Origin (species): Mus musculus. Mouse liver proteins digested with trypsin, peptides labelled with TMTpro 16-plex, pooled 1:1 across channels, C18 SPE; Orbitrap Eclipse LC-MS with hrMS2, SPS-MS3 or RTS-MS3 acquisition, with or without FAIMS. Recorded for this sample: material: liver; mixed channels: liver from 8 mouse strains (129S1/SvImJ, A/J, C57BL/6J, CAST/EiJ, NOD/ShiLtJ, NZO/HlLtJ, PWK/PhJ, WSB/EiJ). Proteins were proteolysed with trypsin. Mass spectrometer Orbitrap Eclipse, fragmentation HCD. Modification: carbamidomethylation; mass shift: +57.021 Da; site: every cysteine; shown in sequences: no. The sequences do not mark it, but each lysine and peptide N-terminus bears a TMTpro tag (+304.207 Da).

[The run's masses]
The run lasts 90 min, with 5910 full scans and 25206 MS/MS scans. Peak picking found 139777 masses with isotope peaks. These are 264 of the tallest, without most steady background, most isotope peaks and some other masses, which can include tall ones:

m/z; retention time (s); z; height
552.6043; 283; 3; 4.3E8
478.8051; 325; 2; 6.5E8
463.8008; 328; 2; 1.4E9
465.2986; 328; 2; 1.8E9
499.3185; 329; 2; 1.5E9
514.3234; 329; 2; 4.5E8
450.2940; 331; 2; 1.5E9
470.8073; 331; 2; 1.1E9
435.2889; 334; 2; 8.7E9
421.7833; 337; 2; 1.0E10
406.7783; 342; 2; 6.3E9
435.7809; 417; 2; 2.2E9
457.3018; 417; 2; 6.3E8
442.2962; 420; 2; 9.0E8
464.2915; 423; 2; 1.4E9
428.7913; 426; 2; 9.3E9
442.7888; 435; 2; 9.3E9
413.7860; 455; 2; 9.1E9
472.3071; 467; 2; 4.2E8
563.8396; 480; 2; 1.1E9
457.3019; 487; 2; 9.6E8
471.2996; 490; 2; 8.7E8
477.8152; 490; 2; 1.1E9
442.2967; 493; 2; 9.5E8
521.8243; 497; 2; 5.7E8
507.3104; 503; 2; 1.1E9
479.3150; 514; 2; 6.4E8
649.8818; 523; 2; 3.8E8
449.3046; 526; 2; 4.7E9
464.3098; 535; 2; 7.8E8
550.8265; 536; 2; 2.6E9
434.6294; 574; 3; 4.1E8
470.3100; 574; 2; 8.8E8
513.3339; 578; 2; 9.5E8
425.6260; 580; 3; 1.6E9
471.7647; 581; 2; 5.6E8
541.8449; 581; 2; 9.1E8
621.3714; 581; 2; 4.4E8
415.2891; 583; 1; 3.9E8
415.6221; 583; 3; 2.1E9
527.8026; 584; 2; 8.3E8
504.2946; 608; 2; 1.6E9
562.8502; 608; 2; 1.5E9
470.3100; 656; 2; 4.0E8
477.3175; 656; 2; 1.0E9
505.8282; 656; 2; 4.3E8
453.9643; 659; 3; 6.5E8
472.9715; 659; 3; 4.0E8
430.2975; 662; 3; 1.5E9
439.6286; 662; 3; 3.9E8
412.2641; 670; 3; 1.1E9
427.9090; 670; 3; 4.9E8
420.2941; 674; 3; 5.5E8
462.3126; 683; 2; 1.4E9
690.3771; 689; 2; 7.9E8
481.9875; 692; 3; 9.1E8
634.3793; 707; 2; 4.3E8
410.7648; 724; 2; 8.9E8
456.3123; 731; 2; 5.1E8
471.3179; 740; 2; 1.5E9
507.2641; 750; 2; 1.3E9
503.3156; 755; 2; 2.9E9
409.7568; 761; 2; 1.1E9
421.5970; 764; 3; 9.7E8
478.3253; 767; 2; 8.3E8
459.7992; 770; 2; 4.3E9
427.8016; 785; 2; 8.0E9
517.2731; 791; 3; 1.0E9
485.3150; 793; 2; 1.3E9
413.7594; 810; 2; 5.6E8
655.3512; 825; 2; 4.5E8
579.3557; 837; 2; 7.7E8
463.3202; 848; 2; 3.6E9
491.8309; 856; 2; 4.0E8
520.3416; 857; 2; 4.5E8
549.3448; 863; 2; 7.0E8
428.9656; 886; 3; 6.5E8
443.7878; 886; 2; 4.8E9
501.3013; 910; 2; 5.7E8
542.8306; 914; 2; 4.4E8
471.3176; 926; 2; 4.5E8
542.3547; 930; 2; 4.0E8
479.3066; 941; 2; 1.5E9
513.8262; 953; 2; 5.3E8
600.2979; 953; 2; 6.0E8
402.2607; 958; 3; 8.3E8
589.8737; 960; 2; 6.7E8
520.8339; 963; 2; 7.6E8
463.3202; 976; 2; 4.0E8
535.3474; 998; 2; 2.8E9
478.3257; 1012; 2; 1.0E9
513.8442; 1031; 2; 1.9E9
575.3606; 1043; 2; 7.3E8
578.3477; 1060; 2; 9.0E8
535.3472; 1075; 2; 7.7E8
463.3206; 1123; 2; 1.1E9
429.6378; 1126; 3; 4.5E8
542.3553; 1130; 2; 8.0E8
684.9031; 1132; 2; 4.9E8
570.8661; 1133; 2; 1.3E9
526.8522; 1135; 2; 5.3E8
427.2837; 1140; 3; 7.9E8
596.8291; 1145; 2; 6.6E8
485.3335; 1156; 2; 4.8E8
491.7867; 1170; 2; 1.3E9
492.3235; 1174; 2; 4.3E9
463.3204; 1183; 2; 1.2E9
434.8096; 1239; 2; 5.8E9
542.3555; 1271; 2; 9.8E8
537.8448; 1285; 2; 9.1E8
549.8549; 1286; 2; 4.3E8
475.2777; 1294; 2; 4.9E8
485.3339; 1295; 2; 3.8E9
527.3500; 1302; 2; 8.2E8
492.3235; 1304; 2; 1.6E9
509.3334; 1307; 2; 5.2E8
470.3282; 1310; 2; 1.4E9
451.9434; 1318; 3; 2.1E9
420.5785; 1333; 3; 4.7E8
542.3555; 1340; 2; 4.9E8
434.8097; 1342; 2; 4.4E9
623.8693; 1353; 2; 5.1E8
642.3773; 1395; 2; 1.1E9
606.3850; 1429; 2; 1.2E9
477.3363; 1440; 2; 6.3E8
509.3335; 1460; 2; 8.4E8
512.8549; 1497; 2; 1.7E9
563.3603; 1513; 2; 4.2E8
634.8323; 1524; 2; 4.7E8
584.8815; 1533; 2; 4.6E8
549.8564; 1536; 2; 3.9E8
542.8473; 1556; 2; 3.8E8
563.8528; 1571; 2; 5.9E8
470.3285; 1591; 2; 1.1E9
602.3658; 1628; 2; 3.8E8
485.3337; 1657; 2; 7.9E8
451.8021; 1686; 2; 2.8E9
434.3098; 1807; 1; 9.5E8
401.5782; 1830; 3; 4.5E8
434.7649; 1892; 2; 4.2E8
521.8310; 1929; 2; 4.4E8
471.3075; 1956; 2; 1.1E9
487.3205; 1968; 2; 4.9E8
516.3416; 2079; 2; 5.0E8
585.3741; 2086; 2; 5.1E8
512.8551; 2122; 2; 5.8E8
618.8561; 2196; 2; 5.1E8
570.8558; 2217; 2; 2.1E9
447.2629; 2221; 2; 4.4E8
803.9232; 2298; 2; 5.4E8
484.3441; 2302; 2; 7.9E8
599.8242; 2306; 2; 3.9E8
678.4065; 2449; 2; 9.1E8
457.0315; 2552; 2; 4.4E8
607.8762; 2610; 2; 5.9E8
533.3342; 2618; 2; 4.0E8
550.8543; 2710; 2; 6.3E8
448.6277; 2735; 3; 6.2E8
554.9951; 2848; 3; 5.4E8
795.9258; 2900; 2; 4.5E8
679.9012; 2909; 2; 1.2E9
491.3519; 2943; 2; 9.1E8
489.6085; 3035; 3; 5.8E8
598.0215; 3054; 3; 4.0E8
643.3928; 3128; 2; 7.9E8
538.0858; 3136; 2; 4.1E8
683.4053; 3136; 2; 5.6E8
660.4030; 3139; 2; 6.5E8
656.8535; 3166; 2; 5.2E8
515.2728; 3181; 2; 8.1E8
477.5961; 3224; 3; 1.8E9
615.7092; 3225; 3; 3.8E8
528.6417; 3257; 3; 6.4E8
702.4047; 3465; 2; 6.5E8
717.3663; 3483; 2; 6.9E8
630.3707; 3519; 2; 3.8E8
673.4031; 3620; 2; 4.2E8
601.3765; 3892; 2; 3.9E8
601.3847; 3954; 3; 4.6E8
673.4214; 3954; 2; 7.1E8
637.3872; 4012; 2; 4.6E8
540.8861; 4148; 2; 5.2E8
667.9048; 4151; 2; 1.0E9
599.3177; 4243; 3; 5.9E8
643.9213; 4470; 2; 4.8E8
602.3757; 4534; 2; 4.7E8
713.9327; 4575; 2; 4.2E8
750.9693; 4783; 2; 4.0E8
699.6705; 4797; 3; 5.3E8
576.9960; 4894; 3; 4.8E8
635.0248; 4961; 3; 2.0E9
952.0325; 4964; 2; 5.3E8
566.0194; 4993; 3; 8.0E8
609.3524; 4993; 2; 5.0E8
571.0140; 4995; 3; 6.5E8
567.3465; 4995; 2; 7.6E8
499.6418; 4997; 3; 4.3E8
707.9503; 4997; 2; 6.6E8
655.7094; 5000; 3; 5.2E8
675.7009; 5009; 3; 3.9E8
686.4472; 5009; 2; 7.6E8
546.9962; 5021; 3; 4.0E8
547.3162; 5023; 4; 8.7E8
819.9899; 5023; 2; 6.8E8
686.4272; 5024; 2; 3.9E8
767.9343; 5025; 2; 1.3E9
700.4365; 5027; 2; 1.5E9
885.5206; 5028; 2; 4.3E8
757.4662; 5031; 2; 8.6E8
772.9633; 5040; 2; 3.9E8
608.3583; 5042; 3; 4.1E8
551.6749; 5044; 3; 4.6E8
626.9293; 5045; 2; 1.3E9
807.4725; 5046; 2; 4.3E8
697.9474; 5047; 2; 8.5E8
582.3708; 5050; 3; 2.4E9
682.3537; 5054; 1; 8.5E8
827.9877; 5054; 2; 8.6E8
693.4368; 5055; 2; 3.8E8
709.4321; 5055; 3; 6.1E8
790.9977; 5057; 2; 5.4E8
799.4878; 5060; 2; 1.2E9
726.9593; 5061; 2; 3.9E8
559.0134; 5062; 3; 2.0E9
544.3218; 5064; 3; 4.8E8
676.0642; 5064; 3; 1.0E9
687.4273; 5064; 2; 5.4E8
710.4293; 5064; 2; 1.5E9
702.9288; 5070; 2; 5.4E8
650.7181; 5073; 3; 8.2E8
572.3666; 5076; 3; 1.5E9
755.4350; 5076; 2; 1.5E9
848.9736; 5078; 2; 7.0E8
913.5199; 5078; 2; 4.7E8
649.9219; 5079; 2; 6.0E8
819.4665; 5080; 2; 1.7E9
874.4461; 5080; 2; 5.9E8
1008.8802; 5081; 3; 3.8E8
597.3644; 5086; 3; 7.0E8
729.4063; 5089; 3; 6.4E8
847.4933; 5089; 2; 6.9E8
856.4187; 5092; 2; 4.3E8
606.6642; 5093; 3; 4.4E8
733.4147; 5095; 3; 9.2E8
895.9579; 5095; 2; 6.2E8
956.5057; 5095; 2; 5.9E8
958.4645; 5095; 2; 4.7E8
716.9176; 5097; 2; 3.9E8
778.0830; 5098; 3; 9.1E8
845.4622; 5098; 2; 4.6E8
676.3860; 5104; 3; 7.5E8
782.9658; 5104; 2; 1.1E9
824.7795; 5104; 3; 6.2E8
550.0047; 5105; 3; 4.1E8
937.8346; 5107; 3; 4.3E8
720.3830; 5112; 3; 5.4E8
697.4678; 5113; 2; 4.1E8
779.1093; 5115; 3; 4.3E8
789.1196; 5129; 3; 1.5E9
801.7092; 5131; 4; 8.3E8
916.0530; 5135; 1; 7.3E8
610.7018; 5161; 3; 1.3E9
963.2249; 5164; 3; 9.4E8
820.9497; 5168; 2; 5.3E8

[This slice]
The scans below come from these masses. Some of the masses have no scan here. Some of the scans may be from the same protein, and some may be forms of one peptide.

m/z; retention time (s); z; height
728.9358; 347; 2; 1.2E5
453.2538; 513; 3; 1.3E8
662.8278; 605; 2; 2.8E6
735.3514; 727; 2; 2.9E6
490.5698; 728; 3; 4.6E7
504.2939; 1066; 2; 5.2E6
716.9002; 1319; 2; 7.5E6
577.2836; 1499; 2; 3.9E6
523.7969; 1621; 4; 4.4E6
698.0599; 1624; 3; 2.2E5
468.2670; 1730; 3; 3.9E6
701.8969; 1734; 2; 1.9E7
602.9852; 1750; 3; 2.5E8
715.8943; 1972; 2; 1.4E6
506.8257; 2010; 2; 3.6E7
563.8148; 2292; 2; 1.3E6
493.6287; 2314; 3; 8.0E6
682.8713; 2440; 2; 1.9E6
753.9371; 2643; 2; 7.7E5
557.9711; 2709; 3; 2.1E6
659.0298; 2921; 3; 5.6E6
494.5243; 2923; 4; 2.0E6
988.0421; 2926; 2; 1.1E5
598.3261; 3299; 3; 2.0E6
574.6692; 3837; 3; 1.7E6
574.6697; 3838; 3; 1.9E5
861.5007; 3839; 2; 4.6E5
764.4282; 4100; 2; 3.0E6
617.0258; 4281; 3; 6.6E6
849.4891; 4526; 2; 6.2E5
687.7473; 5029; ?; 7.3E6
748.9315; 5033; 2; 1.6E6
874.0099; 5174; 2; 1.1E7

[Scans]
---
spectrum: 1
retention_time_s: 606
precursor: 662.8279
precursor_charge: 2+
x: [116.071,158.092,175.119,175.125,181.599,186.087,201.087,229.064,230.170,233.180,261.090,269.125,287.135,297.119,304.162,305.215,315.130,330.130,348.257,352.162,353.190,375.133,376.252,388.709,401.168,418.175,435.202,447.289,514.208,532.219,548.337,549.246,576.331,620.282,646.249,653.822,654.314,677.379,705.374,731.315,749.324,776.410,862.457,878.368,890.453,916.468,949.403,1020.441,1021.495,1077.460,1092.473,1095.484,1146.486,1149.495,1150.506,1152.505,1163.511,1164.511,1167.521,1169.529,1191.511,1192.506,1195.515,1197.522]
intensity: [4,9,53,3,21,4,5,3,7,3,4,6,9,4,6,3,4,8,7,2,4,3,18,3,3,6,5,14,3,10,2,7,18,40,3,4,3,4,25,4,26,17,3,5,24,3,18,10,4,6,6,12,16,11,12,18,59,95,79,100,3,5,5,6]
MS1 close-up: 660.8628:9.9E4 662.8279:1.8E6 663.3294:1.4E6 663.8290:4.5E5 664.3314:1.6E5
ID: AAEEANMER (prob. 0.99)
Source protein: LIM domain and actin-binding protein 1 (Lima1, Q9ERG0)
Explained peaks:
y1-NH3+: 158.092
y1+: 175.119
y2-NH3+: 287.135
int. EAN-H2O: 297.119
y2+: 304.162
cleaved tag: 305.215
int. EAN: 315.130
int. AEE: 330.130
a1+: 348.257
int. NME: 375.133
b1+: 376.252
int. AEEA: 401.168
y3-NH3+: 418.175
y3+: 435.202
b2+: 447.289
y4-NH3+: 532.219
a3+: 548.337
y4+: 549.246
b3+: 576.331
y5+: 620.282
p-H2O++: 653.822
p-NH3++: 654.314
a4+: 677.379
b4+: 705.374
y6-H2O+: 731.315
y6+: 749.324
b5+: 776.410
a6+: 862.457
y7+: 878.368
b6+: 890.453
y8+: 949.403
b7+: 1021.495

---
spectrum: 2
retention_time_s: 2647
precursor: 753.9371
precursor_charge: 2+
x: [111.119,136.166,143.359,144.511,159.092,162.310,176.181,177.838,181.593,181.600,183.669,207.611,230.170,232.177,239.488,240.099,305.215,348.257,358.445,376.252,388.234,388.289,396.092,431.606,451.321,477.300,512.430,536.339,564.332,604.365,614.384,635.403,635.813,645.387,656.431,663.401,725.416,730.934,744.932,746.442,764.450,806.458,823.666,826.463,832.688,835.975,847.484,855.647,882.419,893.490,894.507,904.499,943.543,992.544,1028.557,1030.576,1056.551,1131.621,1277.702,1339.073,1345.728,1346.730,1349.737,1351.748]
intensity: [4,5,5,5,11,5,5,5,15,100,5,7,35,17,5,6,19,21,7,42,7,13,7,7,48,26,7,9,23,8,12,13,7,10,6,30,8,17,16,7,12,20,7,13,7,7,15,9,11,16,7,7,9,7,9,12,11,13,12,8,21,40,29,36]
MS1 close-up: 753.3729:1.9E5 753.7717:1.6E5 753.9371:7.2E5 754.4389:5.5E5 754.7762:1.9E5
ID: ATSVTT[Formyl]YK (prob. 0.90)
Source protein: Microsomal triglyceride transfer protein large subunit (Mttp, O08601)
Explained peaks:
cleaved tag: 305.215
a1+: 348.257
b1+: 376.252
y1+: 451.321
b2+: 477.300
a3+: 536.339
b3+: 564.332
y2+: 614.384
a4+: 635.403
b4-H2O+: 645.387
b4+: 663.401
y3-H2O+: 725.416
p-H2O++: 744.932
b5-H2O+: 746.442
b5+: 764.450
y4-H2O+: 826.463
b6+: 893.490
b6+ isotope: 894.507
y5+: 943.543
a7+: 1028.557
y6+: 1030.576
b7+: 1056.551
y7+: 1131.621

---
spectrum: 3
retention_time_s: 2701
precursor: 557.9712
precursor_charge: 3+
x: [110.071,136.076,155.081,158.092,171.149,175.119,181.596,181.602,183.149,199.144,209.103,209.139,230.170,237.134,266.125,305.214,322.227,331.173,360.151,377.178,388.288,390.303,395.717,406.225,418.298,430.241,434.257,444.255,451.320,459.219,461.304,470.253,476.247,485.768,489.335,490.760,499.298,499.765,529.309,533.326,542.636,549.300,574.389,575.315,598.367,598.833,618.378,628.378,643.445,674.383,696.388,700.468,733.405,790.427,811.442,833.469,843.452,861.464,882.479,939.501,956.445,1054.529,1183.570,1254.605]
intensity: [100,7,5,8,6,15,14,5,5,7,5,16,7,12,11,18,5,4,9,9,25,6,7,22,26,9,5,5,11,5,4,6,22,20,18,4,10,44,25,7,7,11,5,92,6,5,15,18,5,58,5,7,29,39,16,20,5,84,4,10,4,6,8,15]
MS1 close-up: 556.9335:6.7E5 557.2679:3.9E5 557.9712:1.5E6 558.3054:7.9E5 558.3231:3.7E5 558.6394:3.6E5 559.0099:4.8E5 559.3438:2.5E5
ID: LAEDGAHVVVS[Formyl]SR (prob. 0.45) / LAEDGAHVVVSS[Formyl]R (prob. 0.45)
Positional isomers that this scan does not fully resolve.
Source protein: Dehydrogenase/reductase SDR family member 4 (Dhrs4, Q99LB2)
Explained peaks (best match):
imm H: 110.071
y1-NH3+: 158.092
int. VV-CO: 171.149
y1+: 175.119
int. VV: 199.144
int. AH: 209.103
int. HV-CO: 209.139
int. HV: 237.134
int. GAH: 266.125
cleaved tag: 305.214
y3-NH3+: 360.151
y3+: 377.178
a1+: 390.303
y7++: 406.225
b1+: 418.298
y4-NH3+: 459.219
y9++: 470.253
y4+: 476.247
b2+: 489.335
b7-H2O++: 490.760
b7++: 499.765
b8++: 549.300
y5+: 575.315
b9++: 598.833
b3+: 618.378
y6+: 674.383
b4+: 733.405
b5+: 790.427
y7+: 811.442
a6+: 833.469
b6-H2O+: 843.452
b6+: 861.464
y8+: 882.479
y9+: 939.501
y10+: 1054.529
y11+: 1183.570
y12+: 1254.605

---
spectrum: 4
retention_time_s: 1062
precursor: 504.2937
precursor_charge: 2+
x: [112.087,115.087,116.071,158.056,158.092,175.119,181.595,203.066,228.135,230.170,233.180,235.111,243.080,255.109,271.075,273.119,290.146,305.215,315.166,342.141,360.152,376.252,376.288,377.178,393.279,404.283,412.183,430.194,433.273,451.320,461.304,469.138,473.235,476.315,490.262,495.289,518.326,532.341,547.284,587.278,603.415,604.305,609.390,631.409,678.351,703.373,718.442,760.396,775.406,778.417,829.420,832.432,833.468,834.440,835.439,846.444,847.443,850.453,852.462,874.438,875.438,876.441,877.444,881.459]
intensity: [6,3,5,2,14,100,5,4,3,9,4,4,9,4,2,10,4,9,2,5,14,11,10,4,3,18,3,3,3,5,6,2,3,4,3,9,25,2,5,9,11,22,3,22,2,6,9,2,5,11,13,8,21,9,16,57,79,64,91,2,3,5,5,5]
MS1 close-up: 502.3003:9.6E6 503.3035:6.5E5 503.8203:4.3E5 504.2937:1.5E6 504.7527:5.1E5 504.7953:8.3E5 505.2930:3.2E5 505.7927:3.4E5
ID: VGGLSDR (prob. 0.99)
Source protein: NAD(P)H oxidoreductase RTN4IP1, mitochondrial (Rtn4ip1, A0A0R4J0S3)
Explained peaks:
imm R-NH3: 112.087
y1-NH3+: 158.092
y1+: 175.119
int. GGL: 228.135
y2-NH3+: 273.119
y2+: 290.146
cleaved tag: 305.215
int. GGLS: 315.166
y3-NH3+: 360.152
a1+: 376.288
y3+: 377.178
b1+: 404.283
b2+: 461.304
y4-NH3+: 473.235
y4+: 490.262
p-H2O++: 495.289
b3+: 518.326
y5+: 547.284
y6-NH3+: 587.278
a4+: 603.415
y6+: 604.305
b4+: 631.409
b5+: 718.442
b6+: 833.468

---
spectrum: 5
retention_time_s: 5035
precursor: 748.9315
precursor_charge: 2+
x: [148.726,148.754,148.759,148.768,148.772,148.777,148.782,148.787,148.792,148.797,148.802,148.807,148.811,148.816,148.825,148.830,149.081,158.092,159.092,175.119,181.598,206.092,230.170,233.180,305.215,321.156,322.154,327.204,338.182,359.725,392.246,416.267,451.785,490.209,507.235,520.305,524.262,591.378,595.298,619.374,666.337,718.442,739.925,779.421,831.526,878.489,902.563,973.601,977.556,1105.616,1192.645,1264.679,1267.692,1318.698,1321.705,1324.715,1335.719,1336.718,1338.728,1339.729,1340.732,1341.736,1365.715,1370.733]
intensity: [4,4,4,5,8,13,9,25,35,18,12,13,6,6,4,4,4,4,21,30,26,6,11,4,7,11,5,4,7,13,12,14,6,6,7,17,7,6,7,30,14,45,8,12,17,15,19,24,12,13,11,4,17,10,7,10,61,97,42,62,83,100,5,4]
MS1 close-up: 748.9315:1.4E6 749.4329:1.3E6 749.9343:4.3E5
ID: SQVVIAAWYR (prob. 0.99)
Source protein: Unconventional myosin-Ib (Myo1b, P46735)
Explained peaks:
y1-NH3+: 158.092
imm W: 159.092
y1+: 175.119
cleaved tag: 305.215
y2-NH3+: 321.156
y2-NH3+ isotope: 322.154
int. QVV: 327.204
y2+: 338.182
b1+: 392.246
y3-NH3+: 507.235
b2+: 520.305
y3+: 524.262
a3+: 591.378
y4+: 595.298
b3+: 619.374
y5+: 666.337
b4+: 718.442
p-H2O++: 739.925
y6+: 779.421
b5+: 831.526
y7+: 878.489
b6+: 902.563
b7+: 973.601
y8+: 977.556
y9+: 1105.616

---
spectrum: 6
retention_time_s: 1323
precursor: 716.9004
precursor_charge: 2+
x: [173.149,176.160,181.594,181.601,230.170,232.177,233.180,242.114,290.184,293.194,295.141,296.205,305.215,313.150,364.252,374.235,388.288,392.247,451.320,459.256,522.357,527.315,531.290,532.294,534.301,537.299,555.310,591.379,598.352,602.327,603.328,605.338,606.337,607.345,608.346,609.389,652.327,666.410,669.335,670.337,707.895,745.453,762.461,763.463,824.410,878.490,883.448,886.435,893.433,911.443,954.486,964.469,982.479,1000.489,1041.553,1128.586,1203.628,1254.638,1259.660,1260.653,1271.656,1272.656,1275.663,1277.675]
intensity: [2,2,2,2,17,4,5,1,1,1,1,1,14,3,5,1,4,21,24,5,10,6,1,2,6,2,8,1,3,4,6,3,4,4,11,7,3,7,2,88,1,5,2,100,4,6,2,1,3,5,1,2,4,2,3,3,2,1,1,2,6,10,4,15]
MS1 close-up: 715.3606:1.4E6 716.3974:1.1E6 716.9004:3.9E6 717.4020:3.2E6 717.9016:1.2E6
ID: SYDPGSAK (prob. 0.99)
Source protein: Carbonic anhydrase 3 (Ca3, P16015)
Explained peaks:
int. PGS: 242.114
cleaved tag: 305.215
int. PGSA: 313.150
a1+: 364.252
b1+: 392.247
y1+: 451.320
y2+: 522.357
a2+: 527.315
b2-H2O+: 537.299
b2+: 555.310
y3-H2O+: 591.379
y3+: 609.389
b3-H2O+: 652.327
y4+: 666.410
b3+: 670.337
p-H2O++: 707.895
y5-H2O+: 745.453
y5+: 763.463
b5+: 824.410
y6+: 878.490
a6+: 883.448
b6-H2O+: 893.433
b6+: 911.443
a7+: 954.486
b7-H2O+: 964.469
b7+: 982.479
y7+: 1041.553

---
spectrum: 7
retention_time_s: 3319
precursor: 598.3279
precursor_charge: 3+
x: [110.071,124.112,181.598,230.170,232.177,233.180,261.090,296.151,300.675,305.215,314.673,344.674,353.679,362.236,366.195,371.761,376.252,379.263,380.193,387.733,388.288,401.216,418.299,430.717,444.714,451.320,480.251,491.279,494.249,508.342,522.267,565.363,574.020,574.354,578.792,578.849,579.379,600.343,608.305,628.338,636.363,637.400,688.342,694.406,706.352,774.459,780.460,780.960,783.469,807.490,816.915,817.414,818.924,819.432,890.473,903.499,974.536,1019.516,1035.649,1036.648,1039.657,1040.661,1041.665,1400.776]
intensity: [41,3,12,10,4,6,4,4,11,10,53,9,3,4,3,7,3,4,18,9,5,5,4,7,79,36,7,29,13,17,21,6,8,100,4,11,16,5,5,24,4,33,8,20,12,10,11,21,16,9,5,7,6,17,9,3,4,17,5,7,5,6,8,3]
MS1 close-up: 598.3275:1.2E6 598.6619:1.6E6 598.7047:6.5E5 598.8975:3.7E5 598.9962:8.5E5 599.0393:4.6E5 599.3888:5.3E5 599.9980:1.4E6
ID: GCPSLAEHWK (prob. 0.99)
Source protein: Microsomal triglyceride transfer protein large subunit (Mttp, O08601)
Explained peaks:
imm H: 110.071
cleaved tag: 305.215
b1+: 362.236
y3++: 387.733
y1+: 451.320
b2+: 522.267
b8++: 578.792
y8++: 636.363
y2+: 637.400
b4-H2O+: 688.342
b4+: 706.352
y3+: 774.459
b5+: 819.432
b6+: 890.473
y4+: 903.499
y5+: 974.536
b7+: 1019.516

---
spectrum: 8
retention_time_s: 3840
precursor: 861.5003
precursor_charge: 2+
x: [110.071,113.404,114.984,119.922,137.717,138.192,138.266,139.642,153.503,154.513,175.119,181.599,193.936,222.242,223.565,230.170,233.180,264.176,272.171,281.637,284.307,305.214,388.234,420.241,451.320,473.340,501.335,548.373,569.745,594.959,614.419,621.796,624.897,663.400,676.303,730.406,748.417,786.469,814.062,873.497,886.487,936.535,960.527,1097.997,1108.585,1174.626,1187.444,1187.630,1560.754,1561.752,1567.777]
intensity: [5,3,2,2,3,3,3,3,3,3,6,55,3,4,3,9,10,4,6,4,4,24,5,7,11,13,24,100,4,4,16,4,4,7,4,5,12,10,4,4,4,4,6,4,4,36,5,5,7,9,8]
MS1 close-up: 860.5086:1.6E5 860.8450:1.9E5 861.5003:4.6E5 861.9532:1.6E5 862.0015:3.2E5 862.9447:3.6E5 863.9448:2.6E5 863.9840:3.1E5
ID: PVIGDSSVDPK (prob. 0.99)
Source protein: 2-oxoadipate dehydrogenase complex component E1 (Dhtkd1, A2ATU0)
Explained peaks:
cleaved tag: 305.214
y1+: 451.320
a2+: 473.340
b2+: 501.335
y2+: 548.373
b3+: 614.419
y3+: 663.400
b5+: 786.469
b6+: 873.497
y6+: 936.535
b7+: 960.527
y8+: 1108.585
b9+: 1174.626

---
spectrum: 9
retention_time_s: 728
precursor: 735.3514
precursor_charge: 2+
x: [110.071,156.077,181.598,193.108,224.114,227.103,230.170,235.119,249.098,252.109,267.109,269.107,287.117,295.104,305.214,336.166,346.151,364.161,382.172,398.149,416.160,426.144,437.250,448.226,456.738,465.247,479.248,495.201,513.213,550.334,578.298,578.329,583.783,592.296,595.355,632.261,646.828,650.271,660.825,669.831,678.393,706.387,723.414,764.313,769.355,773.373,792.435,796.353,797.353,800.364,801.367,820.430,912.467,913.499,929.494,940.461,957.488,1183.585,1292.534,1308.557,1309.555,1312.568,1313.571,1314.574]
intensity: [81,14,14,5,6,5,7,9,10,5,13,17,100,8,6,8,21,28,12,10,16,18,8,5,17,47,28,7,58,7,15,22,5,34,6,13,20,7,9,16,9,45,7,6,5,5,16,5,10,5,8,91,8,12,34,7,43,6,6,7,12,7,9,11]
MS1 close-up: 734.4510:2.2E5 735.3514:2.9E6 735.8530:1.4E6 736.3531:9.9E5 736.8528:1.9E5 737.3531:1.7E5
ID: CLQNHPEHM (prob. 0.99)
Source protein: Glycerol-3-phosphate dehydrogenase [NAD(+)], cytoplasmic (Gpd1, P13707)
Explained peaks:
imm H: 110.071
int. NH-CO: 224.114
int. PE: 227.103
int. HP: 235.119
int. EH-H2O: 249.098
int. NH: 252.109
int. EH: 267.109
y2-H2O+: 269.107
y2+: 287.117
cleaved tag: 305.214
int. HPE-H2O: 346.151
int. HPE: 364.161
y3-H2O+: 398.149
y3+: 416.160
a1+: 437.250
b1+: 465.247
b5++: 479.248
y4-H2O+: 495.201
y4+: 513.213
a2+: 550.334
b2+: 578.329
b7-NH3++: 583.783
b7++: 592.296
y5-H2O+: 632.261
y5+: 650.271
b8++: 660.825
a3+: 678.393
b3+: 706.387
y6+: 764.313
a4+: 792.435
b4+: 820.430
a5+: 929.494
b5-NH3+: 940.461
b5+: 957.488
b7+: 1183.585

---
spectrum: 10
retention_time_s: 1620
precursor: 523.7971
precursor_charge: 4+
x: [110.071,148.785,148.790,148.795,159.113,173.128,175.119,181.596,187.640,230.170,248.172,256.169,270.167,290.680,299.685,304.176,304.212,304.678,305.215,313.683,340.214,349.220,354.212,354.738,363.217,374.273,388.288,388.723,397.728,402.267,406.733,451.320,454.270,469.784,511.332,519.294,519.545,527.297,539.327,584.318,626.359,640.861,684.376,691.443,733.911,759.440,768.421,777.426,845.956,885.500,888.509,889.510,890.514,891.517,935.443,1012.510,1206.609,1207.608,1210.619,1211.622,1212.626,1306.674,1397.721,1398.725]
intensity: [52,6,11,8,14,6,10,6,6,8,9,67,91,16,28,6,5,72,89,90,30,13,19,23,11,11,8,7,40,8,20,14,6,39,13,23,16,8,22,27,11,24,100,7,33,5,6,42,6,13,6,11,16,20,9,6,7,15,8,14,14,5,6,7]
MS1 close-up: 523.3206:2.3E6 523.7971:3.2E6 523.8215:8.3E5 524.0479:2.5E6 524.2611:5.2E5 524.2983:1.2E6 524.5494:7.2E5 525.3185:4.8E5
ID: PHSVSLNDTETRK (prob. 0.99)
Source protein: Vesicle-associated membrane protein-associated protein A (Vapa, Q9WV55)
Explained peaks:
imm H: 110.071
b2++: 270.167
y2++: 304.212
b3-H2O++: 304.678
cleaved tag: 305.215
b3++: 313.683
b4-H2O++: 354.212
y3++: 354.738
b4++: 363.217
a1+: 374.273
b5-H2O++: 397.728
b1+: 402.267
b5++: 406.733
y1+: 451.320
b6-H2O++: 454.270
y5++: 469.784
a2+: 511.332
p-H2O++++: 519.294
p-NH3++++: 519.545
y6++: 527.297
b2+: 539.327
y7++: 584.318
b3+: 626.359
y8++: 640.861
y9++: 684.376
y3-NH3+: 691.443
y10++: 733.911
y11-H2O++: 768.421
y11++: 777.426
y12++: 845.956

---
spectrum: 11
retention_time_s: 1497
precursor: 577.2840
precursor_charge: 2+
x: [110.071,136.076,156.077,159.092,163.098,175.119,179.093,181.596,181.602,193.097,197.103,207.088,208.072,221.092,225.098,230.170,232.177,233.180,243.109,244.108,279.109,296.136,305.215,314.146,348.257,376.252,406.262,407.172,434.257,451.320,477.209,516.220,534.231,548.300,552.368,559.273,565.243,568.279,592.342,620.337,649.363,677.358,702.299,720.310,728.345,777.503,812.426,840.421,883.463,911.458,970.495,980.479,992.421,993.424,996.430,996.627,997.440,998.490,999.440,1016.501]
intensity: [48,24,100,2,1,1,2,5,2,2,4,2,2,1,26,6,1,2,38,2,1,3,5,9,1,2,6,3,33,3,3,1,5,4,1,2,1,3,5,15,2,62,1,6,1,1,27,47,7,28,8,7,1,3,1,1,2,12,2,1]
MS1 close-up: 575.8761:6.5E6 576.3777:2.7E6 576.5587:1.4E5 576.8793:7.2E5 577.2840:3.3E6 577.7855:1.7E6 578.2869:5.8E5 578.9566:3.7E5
ID: EWGYASH (prob. 0.99)
Source protein: Carbonic anhydrase 3 (Ca3, P16015)
Explained peaks:
imm H: 110.071
imm Y: 136.076
y1+: 156.077
imm W: 159.092
int. GY-CO: 193.097
int. GY: 221.092
y2-H2O+: 225.098
y2+: 243.109
int. WG: 244.108
y3-H2O+: 296.136
cleaved tag: 305.215
y3+: 314.146
a1+: 406.262
int. WGY: 407.172
b1+: 434.257
y4+: 477.209
y5-H2O+: 516.220
y5+: 534.231
p-H2O++: 568.279
a2+: 592.342
b2+: 620.337
a3+: 649.363
b3+: 677.358
y6-H2O+: 702.299
y6+: 720.310
a4+: 812.426
b4+: 840.421
a5+: 883.463
b5+: 911.458
a6+: 970.495
b6-H2O+: 980.479
b6+: 998.490

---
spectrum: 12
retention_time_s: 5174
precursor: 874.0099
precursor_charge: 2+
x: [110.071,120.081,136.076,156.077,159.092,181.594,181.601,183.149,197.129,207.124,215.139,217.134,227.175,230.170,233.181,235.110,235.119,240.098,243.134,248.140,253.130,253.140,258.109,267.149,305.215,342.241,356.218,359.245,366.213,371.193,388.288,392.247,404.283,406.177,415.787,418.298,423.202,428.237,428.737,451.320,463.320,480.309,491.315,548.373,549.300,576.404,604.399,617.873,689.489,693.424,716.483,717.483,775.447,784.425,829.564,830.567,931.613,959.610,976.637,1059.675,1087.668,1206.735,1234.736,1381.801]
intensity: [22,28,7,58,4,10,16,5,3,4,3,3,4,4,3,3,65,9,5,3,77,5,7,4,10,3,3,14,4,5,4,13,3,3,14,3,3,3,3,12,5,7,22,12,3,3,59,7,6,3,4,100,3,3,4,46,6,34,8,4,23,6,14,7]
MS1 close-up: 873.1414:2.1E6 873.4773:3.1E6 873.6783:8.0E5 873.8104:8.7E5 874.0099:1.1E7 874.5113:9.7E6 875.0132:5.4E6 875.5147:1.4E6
ID: SVLLLEQFFLPH (prob. 0.99)
Source protein: Peroxisomal sarcosine oxidase (Pipox, Q9D826)
Explained peaks:
imm H: 110.071
imm F: 120.081
y1+: 156.077
int. LE-CO: 215.139
int. LL: 227.175
y2-H2O+: 235.119
int. EQ-H2O: 240.098
int. LE: 243.134
y2+: 253.130
int. EQ: 258.109
cleaved tag: 305.215
int. LLE: 356.218
y3+: 366.213
int. LEQ: 371.193
b1+: 392.247
int. QFF: 423.202
a2+: 463.320
b2+: 491.315
a3+: 576.404
b3+: 604.399
a4+: 689.489
b4+: 717.483
b5+: 830.567
a6+: 931.613
b6+: 959.610
a7+: 1059.675
b7+: 1087.668
a8+: 1206.735
b8+: 1234.736
b9+: 1381.801

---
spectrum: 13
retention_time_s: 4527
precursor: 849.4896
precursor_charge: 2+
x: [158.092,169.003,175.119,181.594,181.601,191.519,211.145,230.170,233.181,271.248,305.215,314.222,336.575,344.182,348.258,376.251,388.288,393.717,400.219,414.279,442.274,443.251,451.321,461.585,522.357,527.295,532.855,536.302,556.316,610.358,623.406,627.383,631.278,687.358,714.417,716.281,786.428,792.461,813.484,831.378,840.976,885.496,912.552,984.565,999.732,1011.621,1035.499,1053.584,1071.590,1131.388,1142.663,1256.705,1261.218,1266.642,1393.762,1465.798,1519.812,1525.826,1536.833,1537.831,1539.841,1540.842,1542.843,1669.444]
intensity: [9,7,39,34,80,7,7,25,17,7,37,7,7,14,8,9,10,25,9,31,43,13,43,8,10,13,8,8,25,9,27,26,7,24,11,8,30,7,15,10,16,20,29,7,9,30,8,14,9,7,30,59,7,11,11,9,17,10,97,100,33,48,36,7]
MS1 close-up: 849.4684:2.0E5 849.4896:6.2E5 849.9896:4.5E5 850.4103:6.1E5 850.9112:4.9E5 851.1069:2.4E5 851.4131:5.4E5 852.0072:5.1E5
ID: HNMVVVSPILER (prob. 0.99)
Source protein: Beta-ureidopropionase (Upb1, Q8VC97)
Explained peaks:
y1-NH3+: 158.092
y1+: 175.119
cleaved tag: 305.215
y3-NH3+: 400.219
a1+: 414.279
b1+: 442.274
b7-H2O++: 527.295
b7++: 536.302
b2+: 556.316
y5-NH3+: 610.358
y5+: 627.383
b3+: 687.358
y6+: 714.417
b4+: 786.428
y7+: 813.484
p-NH3++: 840.976
b5+: 885.496
y8+: 912.552
b6+: 984.565
y9+: 1011.621
b7-H2O+: 1053.584
b7+: 1071.590
y10+: 1142.663
y11+: 1256.705

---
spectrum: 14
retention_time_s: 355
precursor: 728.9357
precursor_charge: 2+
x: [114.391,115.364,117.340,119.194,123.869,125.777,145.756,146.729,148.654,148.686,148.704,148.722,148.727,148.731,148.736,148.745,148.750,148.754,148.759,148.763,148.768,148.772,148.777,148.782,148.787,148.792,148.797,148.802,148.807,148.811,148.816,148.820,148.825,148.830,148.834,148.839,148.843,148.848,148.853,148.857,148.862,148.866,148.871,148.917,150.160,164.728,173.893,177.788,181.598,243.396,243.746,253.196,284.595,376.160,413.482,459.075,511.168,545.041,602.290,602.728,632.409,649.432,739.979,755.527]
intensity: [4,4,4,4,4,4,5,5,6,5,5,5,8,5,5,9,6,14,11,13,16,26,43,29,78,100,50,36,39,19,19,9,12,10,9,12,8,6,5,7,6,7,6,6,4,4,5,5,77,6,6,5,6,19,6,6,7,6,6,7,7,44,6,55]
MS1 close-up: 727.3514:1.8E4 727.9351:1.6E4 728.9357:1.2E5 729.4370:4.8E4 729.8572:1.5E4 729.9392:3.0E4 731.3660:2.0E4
ID: unassigned

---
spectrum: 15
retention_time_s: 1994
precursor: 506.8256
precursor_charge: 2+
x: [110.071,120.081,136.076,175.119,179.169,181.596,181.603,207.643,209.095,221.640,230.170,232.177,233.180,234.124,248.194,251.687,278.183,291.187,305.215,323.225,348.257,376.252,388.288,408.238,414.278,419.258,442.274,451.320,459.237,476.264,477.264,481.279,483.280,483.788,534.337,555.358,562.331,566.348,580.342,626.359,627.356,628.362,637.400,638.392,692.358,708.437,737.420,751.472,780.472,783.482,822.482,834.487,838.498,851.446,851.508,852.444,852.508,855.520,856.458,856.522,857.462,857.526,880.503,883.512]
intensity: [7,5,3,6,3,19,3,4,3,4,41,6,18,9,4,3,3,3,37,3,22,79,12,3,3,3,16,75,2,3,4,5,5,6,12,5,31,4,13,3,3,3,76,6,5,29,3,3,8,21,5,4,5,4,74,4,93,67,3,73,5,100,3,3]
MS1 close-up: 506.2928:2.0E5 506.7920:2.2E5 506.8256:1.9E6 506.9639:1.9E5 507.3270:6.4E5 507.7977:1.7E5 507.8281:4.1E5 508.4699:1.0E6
ID: not identified

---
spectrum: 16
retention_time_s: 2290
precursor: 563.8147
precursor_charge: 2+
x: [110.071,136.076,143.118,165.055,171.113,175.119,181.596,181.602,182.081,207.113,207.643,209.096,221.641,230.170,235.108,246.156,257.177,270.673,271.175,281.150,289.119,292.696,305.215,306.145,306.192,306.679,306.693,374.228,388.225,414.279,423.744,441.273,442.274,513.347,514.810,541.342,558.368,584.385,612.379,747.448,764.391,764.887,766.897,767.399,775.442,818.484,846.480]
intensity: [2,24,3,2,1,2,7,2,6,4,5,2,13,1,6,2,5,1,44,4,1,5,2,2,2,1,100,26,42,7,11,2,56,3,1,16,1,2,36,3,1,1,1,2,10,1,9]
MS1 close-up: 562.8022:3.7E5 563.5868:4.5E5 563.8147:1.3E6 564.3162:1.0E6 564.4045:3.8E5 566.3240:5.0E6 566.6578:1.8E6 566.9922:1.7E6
ID: HVAYAVY (prob. 0.99)
Source protein: Murinoglobulin-1 (Mug1, P28665) (or a close relative)
Explained peaks:
imm H: 110.071
imm Y: 136.076
int. VA-CO: 143.118
int. VA: 171.113
y1+: 182.081
int. AY-CO: 207.113
int. AY: 235.108
y2+: 281.150
cleaved tag: 305.215
int. AYA: 306.145
b4++: 388.225
a1+: 414.279
b5++: 423.744
b1+: 442.274
a2+: 513.347
b2+: 541.342
a3+: 584.385
b3+: 612.379
a4+: 747.448
b4+: 775.442
a5+: 818.484
b5+: 846.480

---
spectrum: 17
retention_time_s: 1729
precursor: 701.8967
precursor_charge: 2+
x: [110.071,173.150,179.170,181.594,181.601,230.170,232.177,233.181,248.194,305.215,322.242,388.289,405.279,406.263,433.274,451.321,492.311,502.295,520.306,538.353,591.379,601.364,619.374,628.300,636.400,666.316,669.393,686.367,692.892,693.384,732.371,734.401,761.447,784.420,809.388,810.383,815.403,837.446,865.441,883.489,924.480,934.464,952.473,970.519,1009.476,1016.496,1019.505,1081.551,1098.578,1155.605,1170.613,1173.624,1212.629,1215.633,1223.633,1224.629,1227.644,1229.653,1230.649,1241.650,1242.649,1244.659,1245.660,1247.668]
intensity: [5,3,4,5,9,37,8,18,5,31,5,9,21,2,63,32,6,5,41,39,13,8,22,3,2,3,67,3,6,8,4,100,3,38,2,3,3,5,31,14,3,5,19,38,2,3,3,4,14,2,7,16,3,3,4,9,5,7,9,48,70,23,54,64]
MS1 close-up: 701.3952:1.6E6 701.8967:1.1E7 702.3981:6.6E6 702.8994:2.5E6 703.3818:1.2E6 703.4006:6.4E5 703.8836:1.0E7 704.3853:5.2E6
ID: QSVDMSK (prob. 0.99)
Source protein: Adrenodoxin, mitochondrial (Fdx1, P46656)
Explained peaks:
cleaved tag: 305.215
a1+: 405.279
b1+: 433.274
y1+: 451.321
a2+: 492.311
b2-H2O+: 502.295
b2+: 520.306
y2+: 538.353
a3+: 591.379
b3-H2O+: 601.364
b3+: 619.374
y3+: 669.393
p-H2O++: 692.892
p-NH3++: 693.384
b4+: 734.401
y4+: 784.420
a5+: 837.446
b5+: 865.441
y5+: 883.489
a6+: 924.480
b6-H2O+: 934.464
b6+: 952.473
y6+: 970.519

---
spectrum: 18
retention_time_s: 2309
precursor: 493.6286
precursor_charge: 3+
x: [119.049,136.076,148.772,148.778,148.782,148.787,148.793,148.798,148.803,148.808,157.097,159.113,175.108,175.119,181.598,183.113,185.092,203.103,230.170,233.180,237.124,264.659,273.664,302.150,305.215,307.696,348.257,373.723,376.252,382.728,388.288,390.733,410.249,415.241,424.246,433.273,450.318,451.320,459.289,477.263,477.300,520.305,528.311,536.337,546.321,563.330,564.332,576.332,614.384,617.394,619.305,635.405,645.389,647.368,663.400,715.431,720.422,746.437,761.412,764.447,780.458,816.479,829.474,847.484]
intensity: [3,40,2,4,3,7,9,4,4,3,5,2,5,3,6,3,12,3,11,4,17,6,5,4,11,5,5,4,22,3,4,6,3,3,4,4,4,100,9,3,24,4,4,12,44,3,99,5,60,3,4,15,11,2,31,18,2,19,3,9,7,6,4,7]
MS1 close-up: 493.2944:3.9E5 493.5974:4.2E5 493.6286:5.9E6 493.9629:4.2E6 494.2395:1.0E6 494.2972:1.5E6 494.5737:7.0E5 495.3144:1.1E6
Against scan 2, this peptide measures about 28.00 Da lighter. Recurring here: scan 2's b1+, b2+, b3+, b4+, b5+, y1+ and y2+.
ID: ATSVTTYK (prob. 0.99)
Source protein: Microsomal triglyceride transfer protein large subunit (Mttp, O08601)
Explained peaks:
imm Y: 136.076
int. TT-CO: 175.108
int. TT-H2O: 185.092
int. TT: 203.103
cleaved tag: 305.215
y2++: 307.696
a1+: 348.257
b1+: 376.252
y1+: 451.320
b2-H2O+: 459.289
b2+: 477.300
a3+: 536.337
b3-H2O+: 546.321
b3+: 564.332
y2+: 614.384
a4+: 635.405
b4-H2O+: 645.389
b4+: 663.400
y3+: 715.431
b5-H2O+: 746.437
b5+: 764.447
y4+: 816.479
b6-H2O+: 847.484

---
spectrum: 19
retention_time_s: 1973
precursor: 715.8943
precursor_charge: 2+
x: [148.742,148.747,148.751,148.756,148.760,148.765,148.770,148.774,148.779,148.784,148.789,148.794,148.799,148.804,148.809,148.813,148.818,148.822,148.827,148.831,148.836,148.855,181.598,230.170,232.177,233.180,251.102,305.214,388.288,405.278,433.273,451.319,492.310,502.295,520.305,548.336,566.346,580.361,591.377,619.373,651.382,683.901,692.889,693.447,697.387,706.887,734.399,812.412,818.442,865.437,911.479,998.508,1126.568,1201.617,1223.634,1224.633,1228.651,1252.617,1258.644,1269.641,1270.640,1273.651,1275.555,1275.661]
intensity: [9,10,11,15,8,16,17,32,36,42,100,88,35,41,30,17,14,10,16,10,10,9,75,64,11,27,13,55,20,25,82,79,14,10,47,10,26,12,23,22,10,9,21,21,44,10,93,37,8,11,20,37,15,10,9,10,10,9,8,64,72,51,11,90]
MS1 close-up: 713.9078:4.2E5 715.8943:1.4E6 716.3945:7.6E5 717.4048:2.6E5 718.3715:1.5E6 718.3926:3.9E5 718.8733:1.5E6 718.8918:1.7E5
Against scan 17, the neutral mass is about 28.00 Da heavier. Shared peaks include scan 17's b1+, b2+, b3+, b4+, b5+ and y1+. Moved by the same mass: that scan's y2+ to 566.346, y3+ to 697.387, y4+ to 812.412, y5+ to 911.479, y6+ to 998.508.
ID: QSVDMS[Formyl]K (prob. 0.90)
Source protein: Adrenodoxin, mitochondrial (Fdx1, P46656)
Explained peaks:
cleaved tag: 305.214
a1+: 405.278
b1+: 433.273
y1+: 451.319
a2+: 492.310
b2-H2O+: 502.295
b2+: 520.305
y2-H2O+: 548.336
y2+: 566.346
a3+: 591.377
b3+: 619.373
y3+: 697.387
p-H2O++: 706.887
b4+: 734.399
y4+: 812.412
b5+: 865.437
y5+: 911.479
y6+: 998.508

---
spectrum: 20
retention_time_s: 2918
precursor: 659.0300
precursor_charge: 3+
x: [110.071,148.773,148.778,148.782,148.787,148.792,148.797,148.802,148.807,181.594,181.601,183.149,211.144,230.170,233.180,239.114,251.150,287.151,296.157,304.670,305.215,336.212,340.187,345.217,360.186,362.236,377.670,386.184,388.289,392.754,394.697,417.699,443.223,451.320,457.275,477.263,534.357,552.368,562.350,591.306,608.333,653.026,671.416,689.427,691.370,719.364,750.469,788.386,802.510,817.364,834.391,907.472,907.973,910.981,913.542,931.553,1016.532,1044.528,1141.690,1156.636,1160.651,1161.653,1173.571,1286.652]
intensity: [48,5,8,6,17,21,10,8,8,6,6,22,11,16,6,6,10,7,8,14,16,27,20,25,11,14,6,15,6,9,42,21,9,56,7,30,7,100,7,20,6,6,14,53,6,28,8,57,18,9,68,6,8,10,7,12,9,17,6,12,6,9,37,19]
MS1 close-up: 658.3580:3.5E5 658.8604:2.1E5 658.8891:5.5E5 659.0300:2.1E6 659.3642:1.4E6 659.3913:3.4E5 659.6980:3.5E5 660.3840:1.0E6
ID: GDNQS[Formyl]PIELHTK (prob. 0.90)
Source protein: Carbonic anhydrase 3 (Ca3, P16015)
Explained peaks:
imm H: 110.071
int. PI-CO: 183.149
int. PI: 211.144
int. HT: 239.114
int. LH: 251.150
cleaved tag: 305.215
y3-H2O++: 336.212
int. PIE: 340.187
y3++: 345.217
b1+: 362.236
y4-H2O++: 392.754
y1+: 451.320
y5-H2O++: 457.275
b2+: 477.263
y2-H2O+: 534.357
y2+: 552.368
b3+: 591.306
p-H2O+++: 653.026
y3-H2O+: 671.416
y3+: 689.427
a4+: 691.370
b4+: 719.364
y4+: 802.510
b5-NH3+: 817.364
b5+: 834.391
y5-H2O+: 913.542
y5+: 931.553
a7+: 1016.532
b7+: 1044.528
y7+: 1141.690
b8+: 1173.571
b9+: 1286.652

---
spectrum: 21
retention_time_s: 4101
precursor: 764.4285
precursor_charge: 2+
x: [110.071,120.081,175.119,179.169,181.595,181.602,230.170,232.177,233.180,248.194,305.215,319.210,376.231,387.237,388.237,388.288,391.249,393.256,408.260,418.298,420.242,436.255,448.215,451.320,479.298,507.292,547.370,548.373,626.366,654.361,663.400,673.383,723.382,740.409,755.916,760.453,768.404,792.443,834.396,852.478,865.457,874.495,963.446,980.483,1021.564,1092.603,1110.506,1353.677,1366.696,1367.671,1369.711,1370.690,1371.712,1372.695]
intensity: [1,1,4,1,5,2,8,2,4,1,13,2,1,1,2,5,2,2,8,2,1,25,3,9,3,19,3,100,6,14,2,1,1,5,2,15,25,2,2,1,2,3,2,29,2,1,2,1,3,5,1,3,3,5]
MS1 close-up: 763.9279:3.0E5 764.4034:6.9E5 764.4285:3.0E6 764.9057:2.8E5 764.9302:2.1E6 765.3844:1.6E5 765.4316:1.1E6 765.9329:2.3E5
ID: MAFNPDPK (prob. 0.99)
Source protein: Carnitine O-palmitoyltransferase 2, mitochondrial (Cpt2, P52825)
Explained peaks:
imm F: 120.081
cleaved tag: 305.215
a1+: 408.260
b1+: 436.255
y1+: 451.320
a2+: 479.298
b2+: 507.292
y2+: 548.373
a3+: 626.366
b3+: 654.361
y3+: 663.400
a4+: 740.409
p-NH3++: 755.916
y4+: 760.453
b4+: 768.404
b5+: 865.457
y5+: 874.495
b6+: 980.483
y6+: 1021.564
y7+: 1092.603

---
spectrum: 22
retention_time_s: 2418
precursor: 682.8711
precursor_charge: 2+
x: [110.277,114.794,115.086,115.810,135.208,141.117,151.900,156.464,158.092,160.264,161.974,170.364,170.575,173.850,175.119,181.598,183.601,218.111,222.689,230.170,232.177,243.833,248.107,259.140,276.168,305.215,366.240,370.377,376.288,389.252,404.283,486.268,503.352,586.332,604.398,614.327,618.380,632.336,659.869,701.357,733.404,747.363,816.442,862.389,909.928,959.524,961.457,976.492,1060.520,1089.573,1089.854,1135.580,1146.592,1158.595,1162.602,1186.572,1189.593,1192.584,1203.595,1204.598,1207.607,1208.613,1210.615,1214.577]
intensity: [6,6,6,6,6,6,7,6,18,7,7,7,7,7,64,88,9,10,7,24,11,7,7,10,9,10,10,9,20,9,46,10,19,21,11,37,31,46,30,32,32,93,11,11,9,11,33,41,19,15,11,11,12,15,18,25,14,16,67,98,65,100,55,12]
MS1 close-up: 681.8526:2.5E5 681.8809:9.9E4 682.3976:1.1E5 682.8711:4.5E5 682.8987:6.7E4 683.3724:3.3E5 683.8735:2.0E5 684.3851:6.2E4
ID: VVDDT[Formyl]NITR (prob. 0.90)
Source protein: Keratin, type I cytoskeletal 18 (Krt18, P05784) (or a close relative)
Explained peaks:
y1-NH3+: 158.092
y1+: 175.119
y2-NH3+: 259.140
y2+: 276.168
cleaved tag: 305.215
a1+: 376.288
y3+: 389.252
b1+: 404.283
y4-NH3+: 486.268
b2+: 503.352
y5-H2O+: 614.327
b3+: 618.380
y5+: 632.336
b4+: 733.404
y6+: 747.363
y7+: 862.389
y8+: 961.457
b6+: 976.492
b7+: 1089.573

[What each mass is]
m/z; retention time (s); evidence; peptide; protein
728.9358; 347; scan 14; unassigned; -
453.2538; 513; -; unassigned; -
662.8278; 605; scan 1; AAEEANMER; Lima1
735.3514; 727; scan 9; CLQNHPEHM; Gpd1
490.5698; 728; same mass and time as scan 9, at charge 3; CLQNHPEHM; Gpd1
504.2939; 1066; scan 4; VGGLSDR; Rtn4ip1
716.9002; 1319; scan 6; SYDPGSAK; Ca3
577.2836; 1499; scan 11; EWGYASH; Ca3
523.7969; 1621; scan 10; PHSVSLNDTETRK; Vapa
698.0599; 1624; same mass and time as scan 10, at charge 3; PHSVSLNDTETRK; Vapa
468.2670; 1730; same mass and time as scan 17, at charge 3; QSVDMSK; Fdx1
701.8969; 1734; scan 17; QSVDMSK; Fdx1
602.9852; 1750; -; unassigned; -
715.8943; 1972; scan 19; QSVDMS[Formyl]K; Fdx1
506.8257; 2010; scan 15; unassigned; -
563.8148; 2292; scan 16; HVAYAVY; Mug1 (or a close relative)
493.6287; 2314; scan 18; ATSVTTYK; Mttp
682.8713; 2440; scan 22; VVDDT[Formyl]NITR; Krt18 (or a close relative)
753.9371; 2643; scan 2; ATSVTT[Formyl]YK; Mttp
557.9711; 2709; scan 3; LAEDGAHVVVS[Formyl]SR (site uncertain); Dhrs4
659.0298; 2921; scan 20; GDNQS[Formyl]PIELHTK; Ca3
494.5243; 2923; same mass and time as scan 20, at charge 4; GDNQS[Formyl]PIELHTK; Ca3
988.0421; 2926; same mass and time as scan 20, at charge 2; GDNQS[Formyl]PIELHTK; Ca3
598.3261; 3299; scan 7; GCPSLAEHWK; Mttp
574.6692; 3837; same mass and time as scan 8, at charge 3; PVIGDSSVDPK; Dhtkd1
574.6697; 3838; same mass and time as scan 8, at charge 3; PVIGDSSVDPK; Dhtkd1
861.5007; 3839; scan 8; PVIGDSSVDPK; Dhtkd1
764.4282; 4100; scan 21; MAFNPDPK; Cpt2
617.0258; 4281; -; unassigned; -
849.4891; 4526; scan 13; HNMVVVSPILER; Upb1
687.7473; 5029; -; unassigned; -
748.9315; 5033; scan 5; SQVVIAAWYR; Myo1b
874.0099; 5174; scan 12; SVLLLEQFFLPH; Pipox

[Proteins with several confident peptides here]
- Scans 2, 7 and 18: 2 peptides of Microsomal triglyceride transfer protein large subunit (Mttp, O08601). These scans cover residues 214-221 and 300-309 of its 894 residues.
- Scans 6, 11 and 20: 3 peptides of Carbonic anhydrase 3 (Ca3, P16015). These scans cover residues 4-10, 25-36 and 50-57 of its 260 residues.